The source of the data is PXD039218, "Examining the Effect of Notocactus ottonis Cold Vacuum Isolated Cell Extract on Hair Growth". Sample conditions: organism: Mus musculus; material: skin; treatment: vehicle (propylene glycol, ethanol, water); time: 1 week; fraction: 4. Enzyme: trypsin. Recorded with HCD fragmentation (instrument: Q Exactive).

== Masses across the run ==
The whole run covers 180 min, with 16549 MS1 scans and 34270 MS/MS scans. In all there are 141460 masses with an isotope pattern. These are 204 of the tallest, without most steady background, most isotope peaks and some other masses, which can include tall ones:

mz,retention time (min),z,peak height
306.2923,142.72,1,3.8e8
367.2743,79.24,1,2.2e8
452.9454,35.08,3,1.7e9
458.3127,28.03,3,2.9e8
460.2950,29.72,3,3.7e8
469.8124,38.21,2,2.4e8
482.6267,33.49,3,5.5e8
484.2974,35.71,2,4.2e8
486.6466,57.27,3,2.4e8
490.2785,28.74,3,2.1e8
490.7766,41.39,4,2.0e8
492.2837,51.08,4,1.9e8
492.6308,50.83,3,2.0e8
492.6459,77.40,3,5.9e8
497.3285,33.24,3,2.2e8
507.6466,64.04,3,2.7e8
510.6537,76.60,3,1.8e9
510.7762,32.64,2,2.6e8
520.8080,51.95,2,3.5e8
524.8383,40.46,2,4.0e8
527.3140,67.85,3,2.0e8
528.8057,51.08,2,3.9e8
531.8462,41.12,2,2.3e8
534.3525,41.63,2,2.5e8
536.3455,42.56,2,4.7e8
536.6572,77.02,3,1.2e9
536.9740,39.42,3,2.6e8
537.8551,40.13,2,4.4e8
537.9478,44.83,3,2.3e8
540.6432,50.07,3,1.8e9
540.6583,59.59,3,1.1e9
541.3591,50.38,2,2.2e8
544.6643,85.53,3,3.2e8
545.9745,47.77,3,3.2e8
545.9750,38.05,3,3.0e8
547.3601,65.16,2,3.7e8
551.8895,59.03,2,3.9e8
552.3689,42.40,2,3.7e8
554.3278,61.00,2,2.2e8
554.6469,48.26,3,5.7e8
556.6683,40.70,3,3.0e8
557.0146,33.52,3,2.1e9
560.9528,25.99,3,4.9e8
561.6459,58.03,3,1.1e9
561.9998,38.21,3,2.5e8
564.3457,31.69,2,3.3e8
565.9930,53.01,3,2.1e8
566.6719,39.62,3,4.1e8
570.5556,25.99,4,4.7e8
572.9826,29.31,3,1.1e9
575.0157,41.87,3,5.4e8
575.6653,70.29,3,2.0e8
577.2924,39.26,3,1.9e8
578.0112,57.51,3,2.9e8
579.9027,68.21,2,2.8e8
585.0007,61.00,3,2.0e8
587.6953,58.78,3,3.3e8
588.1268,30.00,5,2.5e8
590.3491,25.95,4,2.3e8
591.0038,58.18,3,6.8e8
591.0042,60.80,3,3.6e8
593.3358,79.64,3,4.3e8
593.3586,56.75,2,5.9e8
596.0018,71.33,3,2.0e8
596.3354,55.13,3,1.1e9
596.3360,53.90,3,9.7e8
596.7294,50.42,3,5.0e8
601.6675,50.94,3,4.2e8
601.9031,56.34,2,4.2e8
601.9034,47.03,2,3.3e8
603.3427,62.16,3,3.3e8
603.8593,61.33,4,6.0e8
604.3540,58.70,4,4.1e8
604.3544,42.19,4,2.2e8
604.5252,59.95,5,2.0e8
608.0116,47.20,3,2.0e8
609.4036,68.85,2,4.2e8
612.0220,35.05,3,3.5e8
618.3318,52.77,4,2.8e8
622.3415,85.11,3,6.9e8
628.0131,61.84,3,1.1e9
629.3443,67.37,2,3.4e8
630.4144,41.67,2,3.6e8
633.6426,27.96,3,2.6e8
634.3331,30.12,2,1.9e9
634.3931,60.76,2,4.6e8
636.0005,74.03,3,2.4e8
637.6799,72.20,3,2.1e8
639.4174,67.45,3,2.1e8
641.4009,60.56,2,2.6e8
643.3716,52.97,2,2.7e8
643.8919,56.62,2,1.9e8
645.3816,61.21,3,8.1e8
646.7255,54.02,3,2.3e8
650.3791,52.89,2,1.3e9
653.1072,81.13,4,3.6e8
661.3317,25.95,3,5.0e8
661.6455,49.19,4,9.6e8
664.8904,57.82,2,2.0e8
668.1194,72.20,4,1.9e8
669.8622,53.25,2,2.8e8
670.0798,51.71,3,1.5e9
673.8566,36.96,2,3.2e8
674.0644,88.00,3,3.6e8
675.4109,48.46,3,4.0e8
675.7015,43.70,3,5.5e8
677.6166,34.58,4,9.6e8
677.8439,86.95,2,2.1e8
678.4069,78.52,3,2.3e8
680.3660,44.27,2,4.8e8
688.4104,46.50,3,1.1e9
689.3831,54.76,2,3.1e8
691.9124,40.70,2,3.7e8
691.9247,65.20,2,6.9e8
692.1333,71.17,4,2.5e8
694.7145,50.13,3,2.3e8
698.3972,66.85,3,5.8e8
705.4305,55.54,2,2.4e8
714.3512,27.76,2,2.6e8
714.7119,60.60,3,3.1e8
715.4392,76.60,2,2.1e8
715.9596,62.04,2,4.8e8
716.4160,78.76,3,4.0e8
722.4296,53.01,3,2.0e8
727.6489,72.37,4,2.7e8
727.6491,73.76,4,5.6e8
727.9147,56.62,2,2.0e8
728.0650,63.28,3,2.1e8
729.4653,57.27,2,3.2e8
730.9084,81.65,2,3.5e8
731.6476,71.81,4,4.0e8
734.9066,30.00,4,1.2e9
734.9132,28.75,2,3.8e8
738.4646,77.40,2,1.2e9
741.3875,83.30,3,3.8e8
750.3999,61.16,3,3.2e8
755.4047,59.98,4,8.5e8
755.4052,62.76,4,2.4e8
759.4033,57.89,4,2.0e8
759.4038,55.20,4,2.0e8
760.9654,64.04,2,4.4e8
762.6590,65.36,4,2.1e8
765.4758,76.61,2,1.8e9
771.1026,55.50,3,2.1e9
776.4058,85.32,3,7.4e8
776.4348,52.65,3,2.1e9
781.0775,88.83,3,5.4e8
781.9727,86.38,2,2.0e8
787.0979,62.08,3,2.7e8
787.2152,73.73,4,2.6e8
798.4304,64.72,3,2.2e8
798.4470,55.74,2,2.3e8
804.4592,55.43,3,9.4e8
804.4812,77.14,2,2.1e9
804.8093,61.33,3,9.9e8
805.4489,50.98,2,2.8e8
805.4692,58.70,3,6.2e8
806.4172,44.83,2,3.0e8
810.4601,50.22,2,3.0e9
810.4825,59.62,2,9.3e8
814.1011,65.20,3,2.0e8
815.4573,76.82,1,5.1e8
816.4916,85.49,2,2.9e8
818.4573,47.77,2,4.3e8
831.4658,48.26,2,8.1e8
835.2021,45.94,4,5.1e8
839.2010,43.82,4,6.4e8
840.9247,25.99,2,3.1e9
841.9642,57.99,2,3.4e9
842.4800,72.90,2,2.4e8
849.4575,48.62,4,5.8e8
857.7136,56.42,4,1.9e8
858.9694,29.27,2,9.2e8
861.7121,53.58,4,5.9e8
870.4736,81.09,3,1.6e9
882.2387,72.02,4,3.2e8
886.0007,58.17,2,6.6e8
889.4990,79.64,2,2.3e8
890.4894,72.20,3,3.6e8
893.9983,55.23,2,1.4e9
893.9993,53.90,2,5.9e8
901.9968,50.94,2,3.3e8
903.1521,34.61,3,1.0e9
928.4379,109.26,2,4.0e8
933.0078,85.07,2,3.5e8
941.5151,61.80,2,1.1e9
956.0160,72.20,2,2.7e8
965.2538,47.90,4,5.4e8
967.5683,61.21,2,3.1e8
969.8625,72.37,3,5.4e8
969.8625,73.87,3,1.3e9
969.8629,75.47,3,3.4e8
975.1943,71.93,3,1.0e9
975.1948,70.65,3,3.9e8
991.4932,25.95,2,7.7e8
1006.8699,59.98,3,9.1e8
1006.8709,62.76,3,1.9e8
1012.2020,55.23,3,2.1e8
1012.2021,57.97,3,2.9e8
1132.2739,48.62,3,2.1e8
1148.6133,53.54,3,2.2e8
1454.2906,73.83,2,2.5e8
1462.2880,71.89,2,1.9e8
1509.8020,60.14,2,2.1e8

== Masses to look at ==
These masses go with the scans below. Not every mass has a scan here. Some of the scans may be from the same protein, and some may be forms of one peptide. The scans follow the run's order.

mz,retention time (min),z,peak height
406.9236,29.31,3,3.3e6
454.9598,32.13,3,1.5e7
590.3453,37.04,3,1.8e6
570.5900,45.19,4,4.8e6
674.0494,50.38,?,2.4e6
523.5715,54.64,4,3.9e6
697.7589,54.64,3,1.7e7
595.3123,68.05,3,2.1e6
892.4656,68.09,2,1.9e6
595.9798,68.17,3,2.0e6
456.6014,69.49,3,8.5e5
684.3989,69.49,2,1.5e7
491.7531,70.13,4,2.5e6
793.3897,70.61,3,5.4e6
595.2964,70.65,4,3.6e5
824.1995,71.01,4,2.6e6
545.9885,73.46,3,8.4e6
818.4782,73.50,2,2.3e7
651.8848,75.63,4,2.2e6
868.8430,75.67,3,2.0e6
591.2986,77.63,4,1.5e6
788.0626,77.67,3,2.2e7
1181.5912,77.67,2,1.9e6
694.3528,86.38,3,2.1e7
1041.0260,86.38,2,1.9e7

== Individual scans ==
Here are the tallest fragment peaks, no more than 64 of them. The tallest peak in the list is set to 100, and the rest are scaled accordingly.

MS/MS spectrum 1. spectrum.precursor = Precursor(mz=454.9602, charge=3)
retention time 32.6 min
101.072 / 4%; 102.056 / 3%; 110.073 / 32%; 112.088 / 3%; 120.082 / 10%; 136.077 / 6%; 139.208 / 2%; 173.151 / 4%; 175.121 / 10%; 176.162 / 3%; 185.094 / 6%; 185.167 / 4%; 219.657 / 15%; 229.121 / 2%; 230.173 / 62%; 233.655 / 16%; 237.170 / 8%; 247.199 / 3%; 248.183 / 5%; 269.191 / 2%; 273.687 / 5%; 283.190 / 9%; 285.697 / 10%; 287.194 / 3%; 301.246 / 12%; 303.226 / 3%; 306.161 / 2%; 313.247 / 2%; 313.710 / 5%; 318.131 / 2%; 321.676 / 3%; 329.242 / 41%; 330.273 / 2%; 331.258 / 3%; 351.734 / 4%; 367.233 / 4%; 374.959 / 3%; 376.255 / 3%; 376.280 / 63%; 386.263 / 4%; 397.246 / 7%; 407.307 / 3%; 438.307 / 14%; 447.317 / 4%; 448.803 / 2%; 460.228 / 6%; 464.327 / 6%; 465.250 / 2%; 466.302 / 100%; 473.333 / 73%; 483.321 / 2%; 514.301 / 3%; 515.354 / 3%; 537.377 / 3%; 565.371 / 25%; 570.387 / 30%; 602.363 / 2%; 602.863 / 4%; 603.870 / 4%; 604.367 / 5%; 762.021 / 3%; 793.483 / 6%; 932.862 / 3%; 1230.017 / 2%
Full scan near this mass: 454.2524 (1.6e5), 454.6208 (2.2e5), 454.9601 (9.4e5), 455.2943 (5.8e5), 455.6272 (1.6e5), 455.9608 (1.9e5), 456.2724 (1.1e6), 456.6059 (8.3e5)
Explained peaks: H immonium (110.073) | int ID (229.121) | whole tag (230.173) | b2^2 (233.655) | y2^2 (237.170) | b3^2 (283.190) | y3^2 (285.697) | a1 (301.246) | b1 (329.242) | y1 (376.280) | b5^2 (397.246) | a2 (438.307) | int HVID (465.250) | b2 (466.302) | y2 (473.333) | a3 (537.377) | b3 (565.371) | y3 (570.387) | b5 (793.483)
ID: [+229.1629]-VHVIDPPK[+229.1629] 0.99

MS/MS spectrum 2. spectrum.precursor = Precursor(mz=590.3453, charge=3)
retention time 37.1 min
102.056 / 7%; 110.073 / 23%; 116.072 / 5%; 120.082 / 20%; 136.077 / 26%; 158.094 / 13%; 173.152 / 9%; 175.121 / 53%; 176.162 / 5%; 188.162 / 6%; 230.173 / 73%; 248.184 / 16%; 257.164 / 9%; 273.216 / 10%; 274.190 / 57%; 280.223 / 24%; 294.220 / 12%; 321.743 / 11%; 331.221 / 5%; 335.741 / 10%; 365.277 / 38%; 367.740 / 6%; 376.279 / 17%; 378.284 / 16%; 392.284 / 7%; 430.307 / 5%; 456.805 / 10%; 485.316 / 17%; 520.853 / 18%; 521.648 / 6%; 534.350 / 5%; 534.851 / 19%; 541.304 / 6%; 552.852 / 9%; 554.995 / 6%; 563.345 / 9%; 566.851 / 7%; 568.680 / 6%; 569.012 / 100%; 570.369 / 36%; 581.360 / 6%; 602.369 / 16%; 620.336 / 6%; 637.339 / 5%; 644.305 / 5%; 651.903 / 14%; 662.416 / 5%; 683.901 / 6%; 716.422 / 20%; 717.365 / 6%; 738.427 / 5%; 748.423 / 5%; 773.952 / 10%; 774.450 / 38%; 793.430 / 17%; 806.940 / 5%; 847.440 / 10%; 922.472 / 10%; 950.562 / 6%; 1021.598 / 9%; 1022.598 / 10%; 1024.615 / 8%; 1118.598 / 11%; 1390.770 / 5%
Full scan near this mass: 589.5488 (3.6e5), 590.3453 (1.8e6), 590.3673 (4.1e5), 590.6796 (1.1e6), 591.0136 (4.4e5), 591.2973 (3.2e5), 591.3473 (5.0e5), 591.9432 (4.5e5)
Explained peaks: E immonium (102.056) | Y immonium (136.077) | y1-NH3 (158.094) | y1 (175.121) | whole tag (230.173) | y2-NH3 (257.164) | y2 (274.190) | b1^2 (294.220) | b2^2 (367.740) | b6^2 (566.851) | parent-CH4SO^3 (569.012) | b7^2 (602.369) | y5 (637.339) | b8^2 (683.901) | b9^2 (748.423) | y7 (793.430) | y8 (922.472) | y10-CH4SO (1118.598)
ID: [+229.1629]-K[+229.1629]M[+15.9949]IEGVAYEVR 0.99

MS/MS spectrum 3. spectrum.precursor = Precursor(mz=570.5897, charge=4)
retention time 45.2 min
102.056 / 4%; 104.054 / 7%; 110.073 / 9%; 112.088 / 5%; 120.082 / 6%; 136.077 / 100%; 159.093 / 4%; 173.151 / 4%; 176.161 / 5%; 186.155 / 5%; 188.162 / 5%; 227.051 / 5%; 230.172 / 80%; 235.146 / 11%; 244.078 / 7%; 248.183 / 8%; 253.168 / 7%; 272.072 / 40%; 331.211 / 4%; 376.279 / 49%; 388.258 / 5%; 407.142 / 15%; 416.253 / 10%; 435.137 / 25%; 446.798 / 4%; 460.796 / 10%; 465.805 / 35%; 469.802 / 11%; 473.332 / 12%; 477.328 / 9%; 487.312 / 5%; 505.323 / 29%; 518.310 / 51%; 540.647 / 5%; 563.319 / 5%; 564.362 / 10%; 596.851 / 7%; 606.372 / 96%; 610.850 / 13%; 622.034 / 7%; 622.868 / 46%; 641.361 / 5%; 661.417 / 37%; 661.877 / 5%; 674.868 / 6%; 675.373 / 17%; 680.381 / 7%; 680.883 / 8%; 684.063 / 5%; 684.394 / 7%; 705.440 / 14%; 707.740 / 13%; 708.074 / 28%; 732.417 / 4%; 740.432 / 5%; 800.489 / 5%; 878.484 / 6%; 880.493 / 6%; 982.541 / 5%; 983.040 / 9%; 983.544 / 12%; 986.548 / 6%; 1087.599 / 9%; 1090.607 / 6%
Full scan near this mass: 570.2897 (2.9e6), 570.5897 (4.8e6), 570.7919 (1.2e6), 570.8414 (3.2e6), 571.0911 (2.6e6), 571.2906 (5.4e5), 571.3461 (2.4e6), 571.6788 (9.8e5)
Explained peaks: E immonium (102.056) | R-NH3 immonium (112.088) | F immonium (120.082) | W immonium (159.093) | whole tag (230.172) | y4^2 (331.211) | y1 (376.279) | a1 (388.258) | b1 (416.253) | b3^2 (460.796) | y6^2 (465.805) | y2 (477.328) | b4^2 (518.310) | b2 (563.319) | y3 (564.362) | b6^2 (610.850) | y12^3 (622.034) | y9^2 (622.868) | y4 (661.417) | b7^2 (675.373) | y10^2 (680.381) | y10^2 13C (680.883) | y5-NH3 (800.489)
ID: [+229.1629]-WFK[+229.1629]N[+0.9840]GQEIRPSTK[+229.1629] 0.99

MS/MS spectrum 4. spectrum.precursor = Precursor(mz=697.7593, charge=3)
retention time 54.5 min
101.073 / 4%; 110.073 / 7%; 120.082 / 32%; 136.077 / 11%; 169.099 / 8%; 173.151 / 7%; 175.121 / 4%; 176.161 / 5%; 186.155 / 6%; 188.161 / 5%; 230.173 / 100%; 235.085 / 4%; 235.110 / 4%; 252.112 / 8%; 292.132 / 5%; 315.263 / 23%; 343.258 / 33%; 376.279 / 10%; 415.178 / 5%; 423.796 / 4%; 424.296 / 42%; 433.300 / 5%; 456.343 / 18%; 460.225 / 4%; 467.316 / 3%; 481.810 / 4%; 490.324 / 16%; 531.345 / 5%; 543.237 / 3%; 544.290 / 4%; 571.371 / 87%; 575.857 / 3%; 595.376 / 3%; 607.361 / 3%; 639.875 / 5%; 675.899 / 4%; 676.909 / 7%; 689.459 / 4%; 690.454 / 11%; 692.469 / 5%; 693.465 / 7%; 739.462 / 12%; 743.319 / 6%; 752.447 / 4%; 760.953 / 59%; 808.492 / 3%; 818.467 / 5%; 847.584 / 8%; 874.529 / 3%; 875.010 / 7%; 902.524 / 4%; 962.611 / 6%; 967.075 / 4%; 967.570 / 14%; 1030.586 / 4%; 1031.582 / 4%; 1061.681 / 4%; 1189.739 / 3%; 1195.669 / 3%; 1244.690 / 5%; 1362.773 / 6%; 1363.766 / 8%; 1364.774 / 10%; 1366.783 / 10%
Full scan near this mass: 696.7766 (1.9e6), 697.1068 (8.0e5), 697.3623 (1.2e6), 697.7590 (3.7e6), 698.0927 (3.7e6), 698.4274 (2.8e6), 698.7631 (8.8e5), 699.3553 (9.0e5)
Explained peaks: Q immonium (101.073) | Y immonium (136.077) | int PA (169.099) | whole tag (230.173) | int AY (235.110) | int YQ (292.132) | a1 (315.263) | b1 (343.258) | y1 (376.279) | y4^2 (424.296) | y2 (433.300) | b2 (456.343) | int PAYQ (460.225) | y5^2 (481.810) | y3 (490.324) | y6^2 (531.345) | b3 (571.371) | y7^2 (595.376) | y8^2 (676.909) | b5 (739.462) | y10^2 (760.953) | y11^2 (818.467) | y4 (847.584) | a6 (874.529) | y12^2 (875.010) | b6 (902.524) | y5 (962.611) | b7 (1030.586) | b7 13C (1031.582) | y6 (1061.681) | y7 (1189.739) | b9 (1244.690)
ID: [+229.1629]-ILDPAYQVDK[+229.1629]GGK[+229.1629] 0.99

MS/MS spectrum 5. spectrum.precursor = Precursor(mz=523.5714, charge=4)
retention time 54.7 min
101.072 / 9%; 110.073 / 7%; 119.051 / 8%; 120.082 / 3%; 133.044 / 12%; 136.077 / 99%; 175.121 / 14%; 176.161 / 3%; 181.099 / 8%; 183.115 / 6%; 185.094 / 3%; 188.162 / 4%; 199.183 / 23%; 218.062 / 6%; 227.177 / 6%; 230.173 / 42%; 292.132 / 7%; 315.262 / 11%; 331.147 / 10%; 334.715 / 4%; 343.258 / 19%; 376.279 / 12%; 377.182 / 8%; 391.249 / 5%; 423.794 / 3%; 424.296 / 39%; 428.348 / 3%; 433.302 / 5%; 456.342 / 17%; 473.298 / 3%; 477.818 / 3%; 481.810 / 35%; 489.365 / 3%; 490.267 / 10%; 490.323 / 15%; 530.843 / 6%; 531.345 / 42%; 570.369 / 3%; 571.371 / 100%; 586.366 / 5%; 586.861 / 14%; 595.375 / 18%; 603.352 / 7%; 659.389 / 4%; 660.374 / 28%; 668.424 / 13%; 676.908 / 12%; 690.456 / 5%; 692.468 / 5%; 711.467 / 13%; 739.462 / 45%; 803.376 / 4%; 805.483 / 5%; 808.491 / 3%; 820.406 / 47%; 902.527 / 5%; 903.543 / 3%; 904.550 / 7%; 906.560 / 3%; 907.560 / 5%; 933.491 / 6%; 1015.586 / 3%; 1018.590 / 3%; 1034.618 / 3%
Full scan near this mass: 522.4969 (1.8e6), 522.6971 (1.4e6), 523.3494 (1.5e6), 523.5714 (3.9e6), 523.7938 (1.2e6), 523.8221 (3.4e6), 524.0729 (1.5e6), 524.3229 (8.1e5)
Same neutral mass as scan 4, in a different charge state and at about the same time. The peaks in common include scan 4's y1, y2, y3, y4^2, y5^2, y6^2, y7^2 and y8^2.
Explained peaks: Q immonium (101.072) | Y immonium (136.077) | whole tag (230.173) | int YQ (292.132) | a1 (315.262) | b1 (343.258) | y1 (376.279) | y4^2 (424.296) | a2 (428.348) | y2 (433.302) | b2 (456.342) | y3-NH3 (473.298) | y5^2 (481.810) | y3 (490.323) | y6^2 (531.345) | b3 (571.371) | y7-H2O^2 (586.366) | y7-NH3^2 (586.861) | y7^2 (595.375) | b4 (668.424) | y8^2 (676.908) | a5 (711.467) | b5 (739.462) | b6 (902.527)
ID: [+229.1629]-ILDPAYQVDK[+229.1629]GGK[+229.1629] 0.99

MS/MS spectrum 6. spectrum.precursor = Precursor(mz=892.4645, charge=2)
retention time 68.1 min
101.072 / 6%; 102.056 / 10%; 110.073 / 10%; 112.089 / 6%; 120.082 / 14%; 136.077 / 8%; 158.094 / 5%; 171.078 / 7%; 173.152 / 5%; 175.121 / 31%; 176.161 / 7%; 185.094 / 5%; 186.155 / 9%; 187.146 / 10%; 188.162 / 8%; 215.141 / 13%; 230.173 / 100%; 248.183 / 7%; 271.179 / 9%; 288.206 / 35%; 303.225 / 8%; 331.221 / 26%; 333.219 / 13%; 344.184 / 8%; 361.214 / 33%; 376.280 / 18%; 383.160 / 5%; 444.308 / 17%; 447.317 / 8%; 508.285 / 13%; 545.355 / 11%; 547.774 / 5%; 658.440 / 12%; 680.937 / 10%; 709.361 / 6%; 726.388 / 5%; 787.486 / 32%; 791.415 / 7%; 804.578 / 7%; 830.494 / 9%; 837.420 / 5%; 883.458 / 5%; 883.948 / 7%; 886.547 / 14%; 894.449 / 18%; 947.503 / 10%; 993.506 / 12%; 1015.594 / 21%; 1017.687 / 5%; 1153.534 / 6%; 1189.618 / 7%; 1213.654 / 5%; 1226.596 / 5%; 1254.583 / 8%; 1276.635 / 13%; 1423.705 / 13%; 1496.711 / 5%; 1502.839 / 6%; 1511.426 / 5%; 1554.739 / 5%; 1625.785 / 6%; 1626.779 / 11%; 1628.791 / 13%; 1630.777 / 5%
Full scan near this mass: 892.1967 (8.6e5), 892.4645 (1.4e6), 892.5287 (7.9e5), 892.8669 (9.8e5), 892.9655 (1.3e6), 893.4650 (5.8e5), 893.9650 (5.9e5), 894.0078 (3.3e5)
Explained peaks: Q immonium (101.072) | E immonium (102.056) | R-NH3 immonium (112.089) | F immonium (120.082) | y1-NH3 (158.094) | y1 (175.121) | whole tag (230.173) | y2-NH3 (271.179) | y2 (288.206) | a1 (333.219) | int TLE (344.184) | b1 (361.214) | b2 (508.285) | b4 (709.361) | y6 (791.415) | b5 (837.420) | parent-H2O^2 (883.458) | parent-NH3^2 (883.948) | b6 (894.449) | y8 (947.503) | b7 (993.506) | b8 (1153.534) | y10 (1189.618) | a9 (1226.596) | b9 (1254.583) | y11 (1276.635) | y12 (1423.705) | b11 (1496.711)
ID: [+229.1629]-MFSNQGVC[+57.0215]TLEIR 0.99
Further peaks fit a co-eluting peptide: [+229.1629]-TITLEVEPSDTIENVK[+229.1629]AK[+229.1629], 3+, precursor 892.20. Ions: y1 (376.280) | b2 (444.308) | y2 (447.317) | b3 (545.355) | b4 (658.440) | b5 (787.486) | y3 (804.578) | b6 (886.547) | b7 (1015.594) | y5 (1017.687)

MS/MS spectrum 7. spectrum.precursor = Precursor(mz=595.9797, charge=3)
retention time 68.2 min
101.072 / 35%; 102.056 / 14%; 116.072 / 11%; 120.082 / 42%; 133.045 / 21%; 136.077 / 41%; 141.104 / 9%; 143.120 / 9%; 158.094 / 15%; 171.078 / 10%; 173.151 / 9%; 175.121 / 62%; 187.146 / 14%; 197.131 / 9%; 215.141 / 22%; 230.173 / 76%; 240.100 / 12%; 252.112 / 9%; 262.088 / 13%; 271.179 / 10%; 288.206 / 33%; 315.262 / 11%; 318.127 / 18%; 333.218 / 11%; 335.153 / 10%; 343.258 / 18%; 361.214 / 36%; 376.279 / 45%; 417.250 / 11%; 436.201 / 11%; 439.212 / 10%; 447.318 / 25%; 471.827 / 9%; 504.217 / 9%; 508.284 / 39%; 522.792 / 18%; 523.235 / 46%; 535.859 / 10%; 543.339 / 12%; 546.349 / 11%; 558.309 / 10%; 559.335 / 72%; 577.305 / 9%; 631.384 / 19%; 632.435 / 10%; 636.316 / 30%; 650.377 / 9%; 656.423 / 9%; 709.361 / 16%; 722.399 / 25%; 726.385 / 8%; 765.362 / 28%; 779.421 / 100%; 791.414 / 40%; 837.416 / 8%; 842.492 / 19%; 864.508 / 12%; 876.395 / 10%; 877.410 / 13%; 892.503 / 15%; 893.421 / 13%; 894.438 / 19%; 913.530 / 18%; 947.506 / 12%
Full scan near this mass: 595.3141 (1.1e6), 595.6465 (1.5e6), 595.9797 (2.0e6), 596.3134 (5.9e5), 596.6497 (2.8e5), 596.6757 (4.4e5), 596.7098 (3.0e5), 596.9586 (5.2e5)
Explained peaks: Q immonium (101.072) | E immonium (102.056) | F immonium (120.082) | C(cam) immonium (133.045) | y1-NH3 (158.094) | y1 (175.121) | whole tag (230.173) | y2-NH3 (271.179) | y2 (288.206) | a1 (333.218) | b1 (361.214) | y3 (417.250) | int C[+57.0215]TLE (504.217) | b2 (508.284) | b3-H2O (577.305) | y5 (631.384) | b4 (709.361) | y6 (791.414) | b5 (837.416) | b6-NH3 (877.410) | b6 (894.438) | y8 (947.506)
ID: [+229.1629]-MFSNQGVC[+57.0215]TLEIR via the M+2 peak 0.99

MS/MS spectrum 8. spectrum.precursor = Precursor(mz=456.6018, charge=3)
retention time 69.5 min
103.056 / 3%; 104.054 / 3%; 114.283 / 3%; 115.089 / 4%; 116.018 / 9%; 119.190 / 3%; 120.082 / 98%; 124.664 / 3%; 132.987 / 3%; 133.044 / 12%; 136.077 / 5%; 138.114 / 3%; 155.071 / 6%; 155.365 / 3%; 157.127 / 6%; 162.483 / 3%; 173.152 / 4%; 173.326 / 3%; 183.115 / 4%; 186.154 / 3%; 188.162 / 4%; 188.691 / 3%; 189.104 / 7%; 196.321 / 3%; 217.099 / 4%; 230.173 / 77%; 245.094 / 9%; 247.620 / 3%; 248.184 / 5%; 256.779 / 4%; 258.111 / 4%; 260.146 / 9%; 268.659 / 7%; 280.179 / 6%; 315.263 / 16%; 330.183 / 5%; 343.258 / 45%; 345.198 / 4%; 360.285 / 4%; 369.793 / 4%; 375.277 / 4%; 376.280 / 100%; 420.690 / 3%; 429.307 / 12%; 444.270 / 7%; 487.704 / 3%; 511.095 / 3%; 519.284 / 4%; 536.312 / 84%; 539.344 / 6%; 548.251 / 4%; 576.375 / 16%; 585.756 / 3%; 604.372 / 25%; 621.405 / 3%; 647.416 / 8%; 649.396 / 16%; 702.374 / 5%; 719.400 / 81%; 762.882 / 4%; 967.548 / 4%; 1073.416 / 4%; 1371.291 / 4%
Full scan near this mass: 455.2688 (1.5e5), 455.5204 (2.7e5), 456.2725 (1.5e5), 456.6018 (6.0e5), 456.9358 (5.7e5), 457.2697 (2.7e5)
Explained peaks: F immonium (120.082) | C(cam) immonium (133.044) | whole tag (230.173) | y2-NH3^2 (260.146) | y2^2 (268.659) | a1 (315.263) | b1 (343.258) | y1 (376.280) | a2 (429.307) | y2-NH3 (519.284) | y2 (536.312) | a3 (576.375) | b3 (604.372) | y3 (649.396) | b4-NH3 (702.374) | b4 (719.400)
ID: [+229.1629]-LNFDLC[+57.0215]K[+229.1629] 0.95

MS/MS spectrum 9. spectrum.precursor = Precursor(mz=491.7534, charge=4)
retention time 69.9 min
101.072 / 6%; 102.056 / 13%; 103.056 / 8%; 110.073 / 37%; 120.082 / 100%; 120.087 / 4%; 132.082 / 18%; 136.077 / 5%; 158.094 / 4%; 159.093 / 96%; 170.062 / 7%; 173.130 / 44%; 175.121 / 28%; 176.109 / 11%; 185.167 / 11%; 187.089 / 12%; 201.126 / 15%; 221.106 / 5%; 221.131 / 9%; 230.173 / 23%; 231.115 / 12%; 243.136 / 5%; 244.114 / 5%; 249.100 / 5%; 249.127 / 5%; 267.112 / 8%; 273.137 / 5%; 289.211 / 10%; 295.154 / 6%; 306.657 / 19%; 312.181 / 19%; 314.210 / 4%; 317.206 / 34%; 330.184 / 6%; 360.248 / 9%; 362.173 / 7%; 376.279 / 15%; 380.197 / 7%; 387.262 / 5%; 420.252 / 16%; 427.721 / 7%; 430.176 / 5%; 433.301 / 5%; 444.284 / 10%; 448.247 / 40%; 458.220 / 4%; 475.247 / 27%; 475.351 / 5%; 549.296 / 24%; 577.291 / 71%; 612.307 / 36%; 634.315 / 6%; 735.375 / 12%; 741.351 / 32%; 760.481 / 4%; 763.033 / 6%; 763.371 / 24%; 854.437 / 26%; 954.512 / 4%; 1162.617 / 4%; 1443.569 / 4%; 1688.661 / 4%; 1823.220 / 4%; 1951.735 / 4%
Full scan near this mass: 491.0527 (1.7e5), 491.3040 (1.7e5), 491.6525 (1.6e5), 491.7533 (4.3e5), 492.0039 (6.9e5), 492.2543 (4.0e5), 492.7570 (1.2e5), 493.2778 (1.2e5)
Explained peaks: E immonium (102.056) | H immonium (110.073) | F immonium (120.082) | Y immonium (136.077) | y1-NH3 (158.094) | W immonium (159.093) | int TV-CO (173.130) | y1 (175.121) | int TV (201.126) | int FT-CO (221.131) | whole tag (230.173) | int FT-H2O (231.115) | int IE (243.136) | int EH-H2O (249.100) | int FT (249.127) | int EH (267.112) | a1 (289.211) | y2-NH3 (295.154) | y4^2 (306.657) | y2 (312.181) | int TVI (314.210) | b1 (317.206) | y5-H2O^2 (362.173) | int IEH (380.197) | a2 (420.252) | y6^2 (427.721) | int EHY (430.176) | b2 (448.247) | y3-NH3 (458.220) | y3 (475.247) | a3 (549.296) | b3 (577.291) | y4 (612.307) | a4 (735.375) | y5 (741.351) | b4 (763.371) | y6 (854.437)
ID: [+229.1629]-SMEWFTVIEHYHR 0.99

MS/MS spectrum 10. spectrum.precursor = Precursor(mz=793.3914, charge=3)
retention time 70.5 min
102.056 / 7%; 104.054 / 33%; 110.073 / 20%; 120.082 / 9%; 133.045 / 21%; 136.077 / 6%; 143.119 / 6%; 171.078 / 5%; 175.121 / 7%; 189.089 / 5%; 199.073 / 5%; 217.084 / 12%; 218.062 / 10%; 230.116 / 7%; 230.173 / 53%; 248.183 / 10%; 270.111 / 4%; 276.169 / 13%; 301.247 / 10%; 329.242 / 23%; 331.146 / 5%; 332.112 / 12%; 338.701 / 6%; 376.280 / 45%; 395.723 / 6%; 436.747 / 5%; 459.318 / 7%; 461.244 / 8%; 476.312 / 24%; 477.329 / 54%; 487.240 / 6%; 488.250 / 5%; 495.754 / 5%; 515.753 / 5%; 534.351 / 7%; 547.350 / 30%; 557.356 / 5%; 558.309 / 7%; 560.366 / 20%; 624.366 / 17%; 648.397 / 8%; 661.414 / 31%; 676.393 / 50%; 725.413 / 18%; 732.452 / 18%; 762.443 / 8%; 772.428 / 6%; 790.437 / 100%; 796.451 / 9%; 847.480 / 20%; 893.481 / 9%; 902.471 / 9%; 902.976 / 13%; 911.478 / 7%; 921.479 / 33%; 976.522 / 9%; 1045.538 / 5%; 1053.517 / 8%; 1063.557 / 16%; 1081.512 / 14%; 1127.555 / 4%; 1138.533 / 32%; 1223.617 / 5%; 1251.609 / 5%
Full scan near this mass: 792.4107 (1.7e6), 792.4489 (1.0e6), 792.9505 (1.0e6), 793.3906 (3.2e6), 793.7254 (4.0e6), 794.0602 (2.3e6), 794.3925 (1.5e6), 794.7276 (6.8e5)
Explained peaks: E immonium (102.056) | M immonium (104.054) | F immonium (120.082) | C(cam) immonium (133.045) | int SE-CO (189.089) | int SE-H2O (199.073) | int SE (217.084) | int C[+57.0215]G (218.062) | whole tag (230.173) | a1 (301.247) | b1 (329.242) | int C[+57.0215]GL (331.146) | int SED (332.112) | y1 (376.280) | y2-H2O (459.318) | b2 (476.312) | y2 (477.329) | b3 (547.350) | y3-CH4SO (560.366) | y3 (624.366) | a4 (648.397) | y4-CH4SO (661.414) | b4 (676.393) | y4 (725.413) | y5-CH4SO (732.452) | a5 (762.443) | b5-H2O (772.428) | b5 (790.437) | y5 (796.451) | y6-CH4SO (847.480) | a6 (893.481) | y6 (911.478) | b6 (921.479) | y7-CH4SO (976.522) | a7 (1053.517) | y8-CH4SO (1063.557) | b7 (1081.512) | y8 (1127.555) | b8 (1138.533) | y9-NH3 (1223.617) | b9 (1251.609)
ID: [+229.1629]-VFAENMC[+57.0215]GLSEDATM[+15.9949]TK[+229.1629] 0.99

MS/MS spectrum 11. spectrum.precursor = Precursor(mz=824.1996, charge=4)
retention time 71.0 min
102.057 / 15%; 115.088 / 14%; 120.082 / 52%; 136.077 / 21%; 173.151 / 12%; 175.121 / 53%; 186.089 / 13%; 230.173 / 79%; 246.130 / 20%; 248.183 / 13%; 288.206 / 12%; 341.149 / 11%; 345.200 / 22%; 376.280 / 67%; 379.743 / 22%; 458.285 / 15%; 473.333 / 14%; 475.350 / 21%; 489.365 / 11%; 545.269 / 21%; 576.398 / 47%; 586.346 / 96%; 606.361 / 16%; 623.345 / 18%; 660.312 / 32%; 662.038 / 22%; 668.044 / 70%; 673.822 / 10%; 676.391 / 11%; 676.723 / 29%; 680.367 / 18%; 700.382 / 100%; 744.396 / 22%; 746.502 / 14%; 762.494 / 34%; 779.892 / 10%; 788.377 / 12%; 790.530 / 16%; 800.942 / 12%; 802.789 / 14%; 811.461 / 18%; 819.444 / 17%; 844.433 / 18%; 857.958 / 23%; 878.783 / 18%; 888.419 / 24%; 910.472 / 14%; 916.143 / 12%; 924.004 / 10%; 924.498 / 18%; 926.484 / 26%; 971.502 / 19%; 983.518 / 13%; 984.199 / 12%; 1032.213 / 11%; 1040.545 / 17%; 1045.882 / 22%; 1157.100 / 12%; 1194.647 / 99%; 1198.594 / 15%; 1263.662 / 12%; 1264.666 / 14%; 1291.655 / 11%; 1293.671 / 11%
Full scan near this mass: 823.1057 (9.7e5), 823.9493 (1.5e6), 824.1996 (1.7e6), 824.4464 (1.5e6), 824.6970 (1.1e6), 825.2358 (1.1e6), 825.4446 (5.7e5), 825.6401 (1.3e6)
Explained peaks: E immonium (102.057) | F immonium (120.082) | y1 (175.121) | whole tag (230.173) | y2 (288.206) | b1 (345.200) | b7^2 (623.345) | b4 (660.312) | b13^3 (662.038) | b8^2 (680.367) | b14^3 (700.382) | b9^2 (744.396) | y6 (762.494) | b10^2 (800.942) | parent-H2O^4 (819.444) | b18^3 (844.433) | b11^2 (857.958) | b6 (888.419) | y10 (1194.647) | y11-H2O (1291.655)
ID: [+229.1629]-DGEEIDK[+229.1629]NQINIRN[+0.9840]SETDTIIFIR via the M+1 peak 0.85

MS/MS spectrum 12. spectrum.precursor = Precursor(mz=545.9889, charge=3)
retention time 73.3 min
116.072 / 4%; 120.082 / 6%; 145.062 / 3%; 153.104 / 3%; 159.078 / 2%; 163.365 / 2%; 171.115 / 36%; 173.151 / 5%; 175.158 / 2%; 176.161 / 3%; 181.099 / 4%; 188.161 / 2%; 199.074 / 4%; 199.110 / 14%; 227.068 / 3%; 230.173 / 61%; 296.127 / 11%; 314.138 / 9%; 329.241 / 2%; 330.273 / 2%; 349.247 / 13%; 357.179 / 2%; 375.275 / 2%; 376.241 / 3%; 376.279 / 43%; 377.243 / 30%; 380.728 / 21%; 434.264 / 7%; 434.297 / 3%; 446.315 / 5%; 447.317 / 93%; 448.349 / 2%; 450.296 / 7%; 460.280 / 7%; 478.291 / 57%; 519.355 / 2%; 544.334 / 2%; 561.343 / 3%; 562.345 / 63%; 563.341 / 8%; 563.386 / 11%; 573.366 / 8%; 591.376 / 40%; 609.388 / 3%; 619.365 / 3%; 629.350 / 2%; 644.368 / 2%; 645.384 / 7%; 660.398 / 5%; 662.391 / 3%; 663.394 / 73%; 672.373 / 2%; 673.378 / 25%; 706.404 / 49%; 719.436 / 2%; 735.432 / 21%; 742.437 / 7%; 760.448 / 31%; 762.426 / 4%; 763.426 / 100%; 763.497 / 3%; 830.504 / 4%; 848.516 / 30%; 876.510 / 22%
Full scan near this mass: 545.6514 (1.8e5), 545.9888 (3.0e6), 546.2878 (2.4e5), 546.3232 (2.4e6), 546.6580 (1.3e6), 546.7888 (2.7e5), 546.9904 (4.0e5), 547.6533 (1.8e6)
Explained peaks: F immonium (120.082) | int GL (171.115) | int PT-H2O (181.099) | int PT (199.110) | whole tag (230.173) | int PTD-H2O (296.127) | int PTD (314.138) | a1 (349.247) | y1 (376.279) | b1 (377.243) | y5^2 (380.728) | y2 (447.317) | a2 (450.296) | b2-H2O (460.280) | b2 (478.291) | y3-H2O (544.334) | y3 (562.345) | a3 (563.386) | b3-H2O (573.366) | b3 (591.376) | y4-H2O (645.384) | y4 (663.394) | b4 (706.404) | a5 (735.432) | y5-H2O (742.437) | y5 (760.448) | b5 (763.426) | a6 (848.516) | b6 (876.510)
ID: [+229.1629]-FTIN[+0.9840]GLPTDAK[+229.1629] 0.99

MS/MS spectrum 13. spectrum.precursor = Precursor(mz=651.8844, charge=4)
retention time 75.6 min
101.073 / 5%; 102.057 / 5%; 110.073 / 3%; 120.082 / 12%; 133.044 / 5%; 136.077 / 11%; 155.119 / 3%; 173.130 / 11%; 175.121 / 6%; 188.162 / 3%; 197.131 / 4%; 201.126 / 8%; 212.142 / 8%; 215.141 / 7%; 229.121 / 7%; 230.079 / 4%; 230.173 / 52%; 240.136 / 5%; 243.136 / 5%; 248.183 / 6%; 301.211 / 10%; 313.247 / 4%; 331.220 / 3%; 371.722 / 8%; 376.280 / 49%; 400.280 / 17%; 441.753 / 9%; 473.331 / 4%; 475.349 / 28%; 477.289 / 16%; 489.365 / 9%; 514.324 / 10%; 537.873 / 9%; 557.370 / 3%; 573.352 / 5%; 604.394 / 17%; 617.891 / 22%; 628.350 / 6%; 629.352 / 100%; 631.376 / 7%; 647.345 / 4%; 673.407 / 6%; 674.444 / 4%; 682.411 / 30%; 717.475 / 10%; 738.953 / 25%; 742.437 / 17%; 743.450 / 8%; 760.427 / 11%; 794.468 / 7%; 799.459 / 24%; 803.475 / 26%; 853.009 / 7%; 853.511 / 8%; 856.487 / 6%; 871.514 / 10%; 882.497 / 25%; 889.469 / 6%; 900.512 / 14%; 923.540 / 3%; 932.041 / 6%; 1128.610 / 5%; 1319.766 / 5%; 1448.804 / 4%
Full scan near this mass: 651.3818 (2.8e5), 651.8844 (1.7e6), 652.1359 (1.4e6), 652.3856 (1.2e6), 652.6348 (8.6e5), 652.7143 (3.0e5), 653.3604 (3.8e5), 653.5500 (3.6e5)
Explained peaks: E immonium (102.057) | C(cam) immonium (133.044) | int TV-CO (173.130) | int TV (201.126) | int EI-CO (215.141) | int DL (229.121) | int ND (230.079) | whole tag (230.173) | int EI (243.136) | b1 (301.211) | y1 (376.280) | b2 (400.280) | y2 (475.349) | b3 (514.324) | y5^2 (537.873) | y3 (604.394) | y6^2 (617.891) | b4 (629.352) | int EC[+57.0215]K[+229.1629] (647.345) | y7-H2O^2 (673.407) | y7^2 (682.411) | y4 (717.475) | y8^2 (738.953) | b5 (742.437) | int IEC[+57.0215]K[+229.1629] (760.427) | y9-H2O^2 (794.468) | b6 (799.459) | y9^2 (803.475) | y10^2 (853.009) | y10^2 13C (853.511) | b7-H2O (882.497) | b7 (900.512) | y12-NH3^2 (923.540) | y12^2 (932.041)
ID: [+229.1629]-AVNDLGTVEIEC[+57.0215]K[+229.1629]LEVK[+229.1629] 0.99

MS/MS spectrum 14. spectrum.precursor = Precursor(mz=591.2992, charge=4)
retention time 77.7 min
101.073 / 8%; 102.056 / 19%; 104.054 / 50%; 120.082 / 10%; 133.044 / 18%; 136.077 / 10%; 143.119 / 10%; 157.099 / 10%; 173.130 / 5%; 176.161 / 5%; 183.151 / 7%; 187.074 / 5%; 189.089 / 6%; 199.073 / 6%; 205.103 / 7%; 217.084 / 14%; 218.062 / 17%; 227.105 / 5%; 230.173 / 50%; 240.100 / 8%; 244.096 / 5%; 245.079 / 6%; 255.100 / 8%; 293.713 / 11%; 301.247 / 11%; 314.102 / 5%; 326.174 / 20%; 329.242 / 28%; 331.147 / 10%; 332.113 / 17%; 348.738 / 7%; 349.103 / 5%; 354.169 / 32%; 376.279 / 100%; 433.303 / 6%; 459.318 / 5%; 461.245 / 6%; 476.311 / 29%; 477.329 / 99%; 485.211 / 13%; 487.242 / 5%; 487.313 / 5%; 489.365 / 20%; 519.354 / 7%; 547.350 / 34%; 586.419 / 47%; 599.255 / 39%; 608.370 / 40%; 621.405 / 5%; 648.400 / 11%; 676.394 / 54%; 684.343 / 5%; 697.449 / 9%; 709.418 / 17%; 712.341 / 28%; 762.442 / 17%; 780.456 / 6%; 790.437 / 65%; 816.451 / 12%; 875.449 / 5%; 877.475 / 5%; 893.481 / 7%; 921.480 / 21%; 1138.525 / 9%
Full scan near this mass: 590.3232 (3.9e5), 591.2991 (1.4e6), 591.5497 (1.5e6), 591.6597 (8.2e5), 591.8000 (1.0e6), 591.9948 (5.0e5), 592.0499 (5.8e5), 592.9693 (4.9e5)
Against scan 10, this peptide measures about 15.98 Da lighter. Shared peaks include scan 10's b2, b3, b4, b5, b6, b8, y1 and y2. Moved by the same mass: scan 10's y3 to 608.370, y4 to 709.418, y5 to 780.456.
Explained peaks: E immonium (102.056) | M immonium (104.054) | F immonium (120.082) | C(cam) immonium (133.044) | int DA (187.074) | int SE-CO (189.089) | int SE-H2O (199.073) | int SE (217.084) | int C[+57.0215]G (218.062) | whole tag (230.173) | int EN (244.096) | int ED (245.079) | a1 (301.247) | int SED-H2O (314.102) | b1 (329.242) | int C[+57.0215]GL (331.147) | int SED (332.113) | int MC[+57.0215]G (349.103) | y1 (376.279) | y2-H2O (459.318) | b2 (476.311) | y2 (477.329) | a3 (519.354) | b3 (547.350) | y3 (608.370) | a4 (648.400) | b4 (676.394) | y4 (709.418) | y5-H2O (762.442) | y5 (780.456) | b5 (790.437) | y6-H2O (877.475) | a6 (893.481) | b6 (921.480) | b8 (1138.525)
ID: [+229.1629]-VFAENMC[+57.0215]GLSEDATMTK[+229.1629] 0.99

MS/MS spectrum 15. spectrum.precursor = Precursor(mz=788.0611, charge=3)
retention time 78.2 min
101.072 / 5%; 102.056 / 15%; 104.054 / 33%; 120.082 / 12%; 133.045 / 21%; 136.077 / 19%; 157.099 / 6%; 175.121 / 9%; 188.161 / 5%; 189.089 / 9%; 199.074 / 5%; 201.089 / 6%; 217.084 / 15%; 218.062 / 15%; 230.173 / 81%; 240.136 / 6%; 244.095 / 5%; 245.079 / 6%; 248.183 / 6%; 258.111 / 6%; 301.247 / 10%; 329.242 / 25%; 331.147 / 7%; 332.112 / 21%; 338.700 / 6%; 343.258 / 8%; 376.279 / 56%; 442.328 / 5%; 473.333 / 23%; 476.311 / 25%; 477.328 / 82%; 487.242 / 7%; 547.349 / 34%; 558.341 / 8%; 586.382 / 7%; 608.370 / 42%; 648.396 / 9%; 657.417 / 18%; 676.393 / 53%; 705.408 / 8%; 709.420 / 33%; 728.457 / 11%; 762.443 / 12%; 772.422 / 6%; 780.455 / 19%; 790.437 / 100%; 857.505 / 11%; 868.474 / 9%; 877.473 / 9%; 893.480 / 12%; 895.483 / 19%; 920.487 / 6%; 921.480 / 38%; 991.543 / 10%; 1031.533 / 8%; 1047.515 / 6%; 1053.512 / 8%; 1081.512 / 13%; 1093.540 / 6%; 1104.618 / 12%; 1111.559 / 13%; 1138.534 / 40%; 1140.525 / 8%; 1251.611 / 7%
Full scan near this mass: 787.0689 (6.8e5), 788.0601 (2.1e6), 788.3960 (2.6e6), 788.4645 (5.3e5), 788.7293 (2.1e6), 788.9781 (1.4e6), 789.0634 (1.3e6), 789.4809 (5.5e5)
The same neutral mass as scan 14, at another charge. Recurring here: scan 14's b5, b6, b8, y1, y2, y3, y4 and y5.
Explained peaks: E immonium (102.056) | M immonium (104.054) | F immonium (120.082) | C(cam) immonium (133.045) | int SE-CO (189.089) | int SE-H2O (199.074) | int AE (201.089) | int SE (217.084) | int C[+57.0215]G (218.062) | whole tag (230.173) | int EN (244.095) | int ED (245.079) | a1 (301.247) | b1 (329.242) | int C[+57.0215]GL (331.147) | int SED (332.112) | y1 (376.279) | b2 (476.311) | y2 (477.328) | b3 (547.349) | y3 (608.370) | a4 (648.396) | b4 (676.393) | y4 (709.420) | y5-H2O (762.443) | b5-H2O (772.422) | y5 (780.455) | b5 (790.437) | y6-H2O (877.473) | a6 (893.480) | y6 (895.483) | b6 (921.480) | a7 (1053.512) | b7 (1081.512) | y8-H2O (1093.540) | y8 (1111.559) | b8 (1138.534) | b9 (1251.611)
ID: [+229.1629]-VFAENMC[+57.0215]GLSEDATMTK[+229.1629] 0.99

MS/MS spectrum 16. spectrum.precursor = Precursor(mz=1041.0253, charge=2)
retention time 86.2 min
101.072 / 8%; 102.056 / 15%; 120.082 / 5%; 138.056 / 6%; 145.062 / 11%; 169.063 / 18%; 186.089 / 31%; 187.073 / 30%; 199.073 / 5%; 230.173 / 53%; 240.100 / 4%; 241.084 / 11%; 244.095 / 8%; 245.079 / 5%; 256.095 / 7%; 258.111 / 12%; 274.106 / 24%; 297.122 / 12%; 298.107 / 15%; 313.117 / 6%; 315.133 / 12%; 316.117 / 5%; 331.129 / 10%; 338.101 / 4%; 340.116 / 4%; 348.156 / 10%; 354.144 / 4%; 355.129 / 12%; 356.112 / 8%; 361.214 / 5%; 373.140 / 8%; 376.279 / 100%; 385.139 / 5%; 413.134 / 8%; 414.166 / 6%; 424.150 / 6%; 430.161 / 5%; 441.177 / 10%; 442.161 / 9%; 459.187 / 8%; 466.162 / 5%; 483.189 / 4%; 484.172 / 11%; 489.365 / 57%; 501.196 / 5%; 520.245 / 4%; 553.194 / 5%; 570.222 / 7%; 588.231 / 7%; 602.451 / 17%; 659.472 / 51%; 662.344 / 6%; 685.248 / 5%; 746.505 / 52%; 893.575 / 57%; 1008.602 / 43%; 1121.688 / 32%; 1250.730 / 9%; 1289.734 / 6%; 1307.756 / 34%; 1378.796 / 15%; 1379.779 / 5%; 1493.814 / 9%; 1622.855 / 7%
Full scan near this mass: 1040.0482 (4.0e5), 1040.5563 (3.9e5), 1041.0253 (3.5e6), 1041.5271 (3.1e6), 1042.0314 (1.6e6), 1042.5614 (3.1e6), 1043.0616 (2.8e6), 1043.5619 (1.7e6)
Explained peaks: Q immonium (101.072) | E immonium (102.056) | F immonium (120.082) | b2 (145.062) | int GE-H2O (169.063) | int GQ (186.089) | int GE (187.073) | whole tag (230.173) | int QE-H2O (240.100) | int GEG (244.095) | int ED (245.079) | b3-H2O (256.095) | int QE (258.111) | b3 (274.106) | int EGQ-H2O (297.122) | int EDA-H2O (298.107) | b4-H2O (313.117) | int EGQ (315.133) | int EDA (316.117) | b4 (331.129) | int QED-H2O (355.129) | int QED (373.140) | y1 (376.279) | int GQED (430.161) | b5-H2O (441.177) | b5-NH3 (442.161) | b5 (459.187) | y2 (489.365) | b6-H2O (570.222) | b6 (588.231) | y3 (602.451) | y4 (659.472) | b7-H2O (685.248) | y5 (746.505) | y6 (893.575) | y7 (1008.602) | y8 (1121.688) | y9 (1250.730) | y10-H2O (1289.734) | y10 (1307.756) | y11 (1378.796) | y12 (1493.814) | y13 (1622.855)
ID: SGEGQEDAGELDFSGLLK[+229.1629] 0.99

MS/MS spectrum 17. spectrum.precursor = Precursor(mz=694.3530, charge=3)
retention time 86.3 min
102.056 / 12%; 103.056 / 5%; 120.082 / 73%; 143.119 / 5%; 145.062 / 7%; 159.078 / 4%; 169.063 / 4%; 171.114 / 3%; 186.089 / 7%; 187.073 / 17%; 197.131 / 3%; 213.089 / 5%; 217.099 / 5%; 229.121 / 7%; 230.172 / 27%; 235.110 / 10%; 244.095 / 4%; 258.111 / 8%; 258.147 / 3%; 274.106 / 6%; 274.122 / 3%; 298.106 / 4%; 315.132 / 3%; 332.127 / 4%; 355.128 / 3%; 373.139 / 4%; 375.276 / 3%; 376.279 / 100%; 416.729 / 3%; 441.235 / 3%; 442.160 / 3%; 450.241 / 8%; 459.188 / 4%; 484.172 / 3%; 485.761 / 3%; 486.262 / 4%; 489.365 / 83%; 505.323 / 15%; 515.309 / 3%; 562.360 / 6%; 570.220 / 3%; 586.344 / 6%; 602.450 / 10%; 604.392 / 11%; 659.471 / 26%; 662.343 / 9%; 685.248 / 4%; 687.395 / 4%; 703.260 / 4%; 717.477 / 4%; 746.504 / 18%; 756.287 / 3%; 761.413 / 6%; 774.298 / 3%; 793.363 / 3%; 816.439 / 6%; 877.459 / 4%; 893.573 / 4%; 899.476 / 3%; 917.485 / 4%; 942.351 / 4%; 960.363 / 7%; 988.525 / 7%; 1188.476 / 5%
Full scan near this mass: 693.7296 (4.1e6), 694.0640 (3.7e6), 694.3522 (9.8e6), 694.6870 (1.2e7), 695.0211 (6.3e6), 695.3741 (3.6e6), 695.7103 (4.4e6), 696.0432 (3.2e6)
Same neutral mass as scan 16, at another charge and at about the same time. The peaks in common include that scan's b3, b5, y1, y2, y3, y4, y5 and y6.
Explained peaks: E immonium (102.056) | F immonium (120.082) | int GL-CO (143.119) | b2 (145.062) | int GE-CO (159.078) | int GE-H2O (169.063) | int GL (171.114) | int GQ (186.089) | int GE (187.073) | int FS-H2O (217.099) | int LD (229.121) | whole tag (230.172) | int FS (235.110) | int GEG (244.095) | int QE (258.111) | int SGL (258.147) | b3 (274.106) | int EGQ (315.132) | int QED-H2O (355.128) | int QED (373.139) | y1 (376.279) | b5-NH3 (442.160) | b5 (459.188) | y2 (489.365) | b6-H2O (570.220) | y3 (602.450) | y4 (659.471) | b7-H2O (685.248) | b7 (703.260) | y5 (746.504) | b8-H2O (756.287) | b8 (774.298) | y6 (893.573) | b10-H2O (942.351) | b10 (960.363) | b12 (1188.476)
ID: SGEGQEDAGELDFSGLLK[+229.1629] 0.99

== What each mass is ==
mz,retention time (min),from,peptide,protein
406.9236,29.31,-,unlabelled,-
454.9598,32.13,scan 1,[+229.1629]-VHVIDPPK[+229.1629],Mybpc1
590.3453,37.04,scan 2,[+229.1629]-K[+229.1629]M[+15.9949]IEGVAYEVR,Mybpc1
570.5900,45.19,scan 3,[+229.1629]-WFK[+229.1629]N[+0.9840]GQEIRPSTK[+229.1629],Mybpc1
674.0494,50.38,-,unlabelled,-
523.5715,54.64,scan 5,[+229.1629]-ILDPAYQVDK[+229.1629]GGK[+229.1629],Mybpc1
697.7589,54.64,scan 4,[+229.1629]-ILDPAYQVDK[+229.1629]GGK[+229.1629],Mybpc1
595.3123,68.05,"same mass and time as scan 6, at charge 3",[+229.1629]-MFSNQGVC[+57.0215]TLEIR,Mybpc1
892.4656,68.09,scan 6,[+229.1629]-MFSNQGVC[+57.0215]TLEIR,Mybpc1
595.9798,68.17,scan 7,[+229.1629]-MFSNQGVC[+57.0215]TLEIR via the M+2 peak,Mybpc1
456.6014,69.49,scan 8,[+229.1629]-LNFDLC[+57.0215]K[+229.1629],Mybpc1
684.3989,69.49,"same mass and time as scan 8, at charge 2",[+229.1629]-LNFDLC[+57.0215]K[+229.1629],Mybpc1
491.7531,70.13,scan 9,[+229.1629]-SMEWFTVIEHYHR,Mybpc1
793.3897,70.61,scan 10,[+229.1629]-VFAENMC[+57.0215]GLSEDATM[+15.9949]TK[+229.1629],Mybpc1
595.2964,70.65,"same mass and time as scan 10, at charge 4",[+229.1629]-VFAENMC[+57.0215]GLSEDATM[+15.9949]TK[+229.1629],Mybpc1
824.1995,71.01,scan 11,[+229.1629]-DGEEIDK[+229.1629]NQINIRN[+0.9840]SETDTIIFIR via the M+1 peak,Mybpc1
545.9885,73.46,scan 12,[+229.1629]-FTIN[+0.9840]GLPTDAK[+229.1629],Mybpc1
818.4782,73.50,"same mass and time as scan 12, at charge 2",[+229.1629]-FTIN[+0.9840]GLPTDAK[+229.1629],Mybpc1
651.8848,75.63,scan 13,[+229.1629]-AVNDLGTVEIEC[+57.0215]K[+229.1629]LEVK[+229.1629],Mybpc1
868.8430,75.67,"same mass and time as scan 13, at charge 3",[+229.1629]-AVNDLGTVEIEC[+57.0215]K[+229.1629]LEVK[+229.1629],Mybpc1
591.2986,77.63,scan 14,[+229.1629]-VFAENMC[+57.0215]GLSEDATMTK[+229.1629],Mybpc1
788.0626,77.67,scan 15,[+229.1629]-VFAENMC[+57.0215]GLSEDATMTK[+229.1629],Mybpc1
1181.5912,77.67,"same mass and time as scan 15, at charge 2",[+229.1629]-VFAENMC[+57.0215]GLSEDATMTK[+229.1629],Mybpc1
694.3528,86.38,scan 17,SGEGQEDAGELDFSGLLK[+229.1629],Mybpc1
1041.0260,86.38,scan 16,SGEGQEDAGELDFSGLLK[+229.1629],Mybpc1

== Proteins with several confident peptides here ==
- Scans 1, 2, 3, 4, 5, 6, 7, 8, 9, 10, 11, 12, 13, 14, 15, 16 and 17: 12 peptides of Myosin-binding protein C, slow-type (Mybpc1, A0A571BEN1, Mus musculus). These scans cover residues 165-182, 244-256, 272-284, 503-510, 656-662, 670-680, 764-774, 845-868, 944-956, 974-990, 1064-1076 and 1090-1106 of its 1139 residues.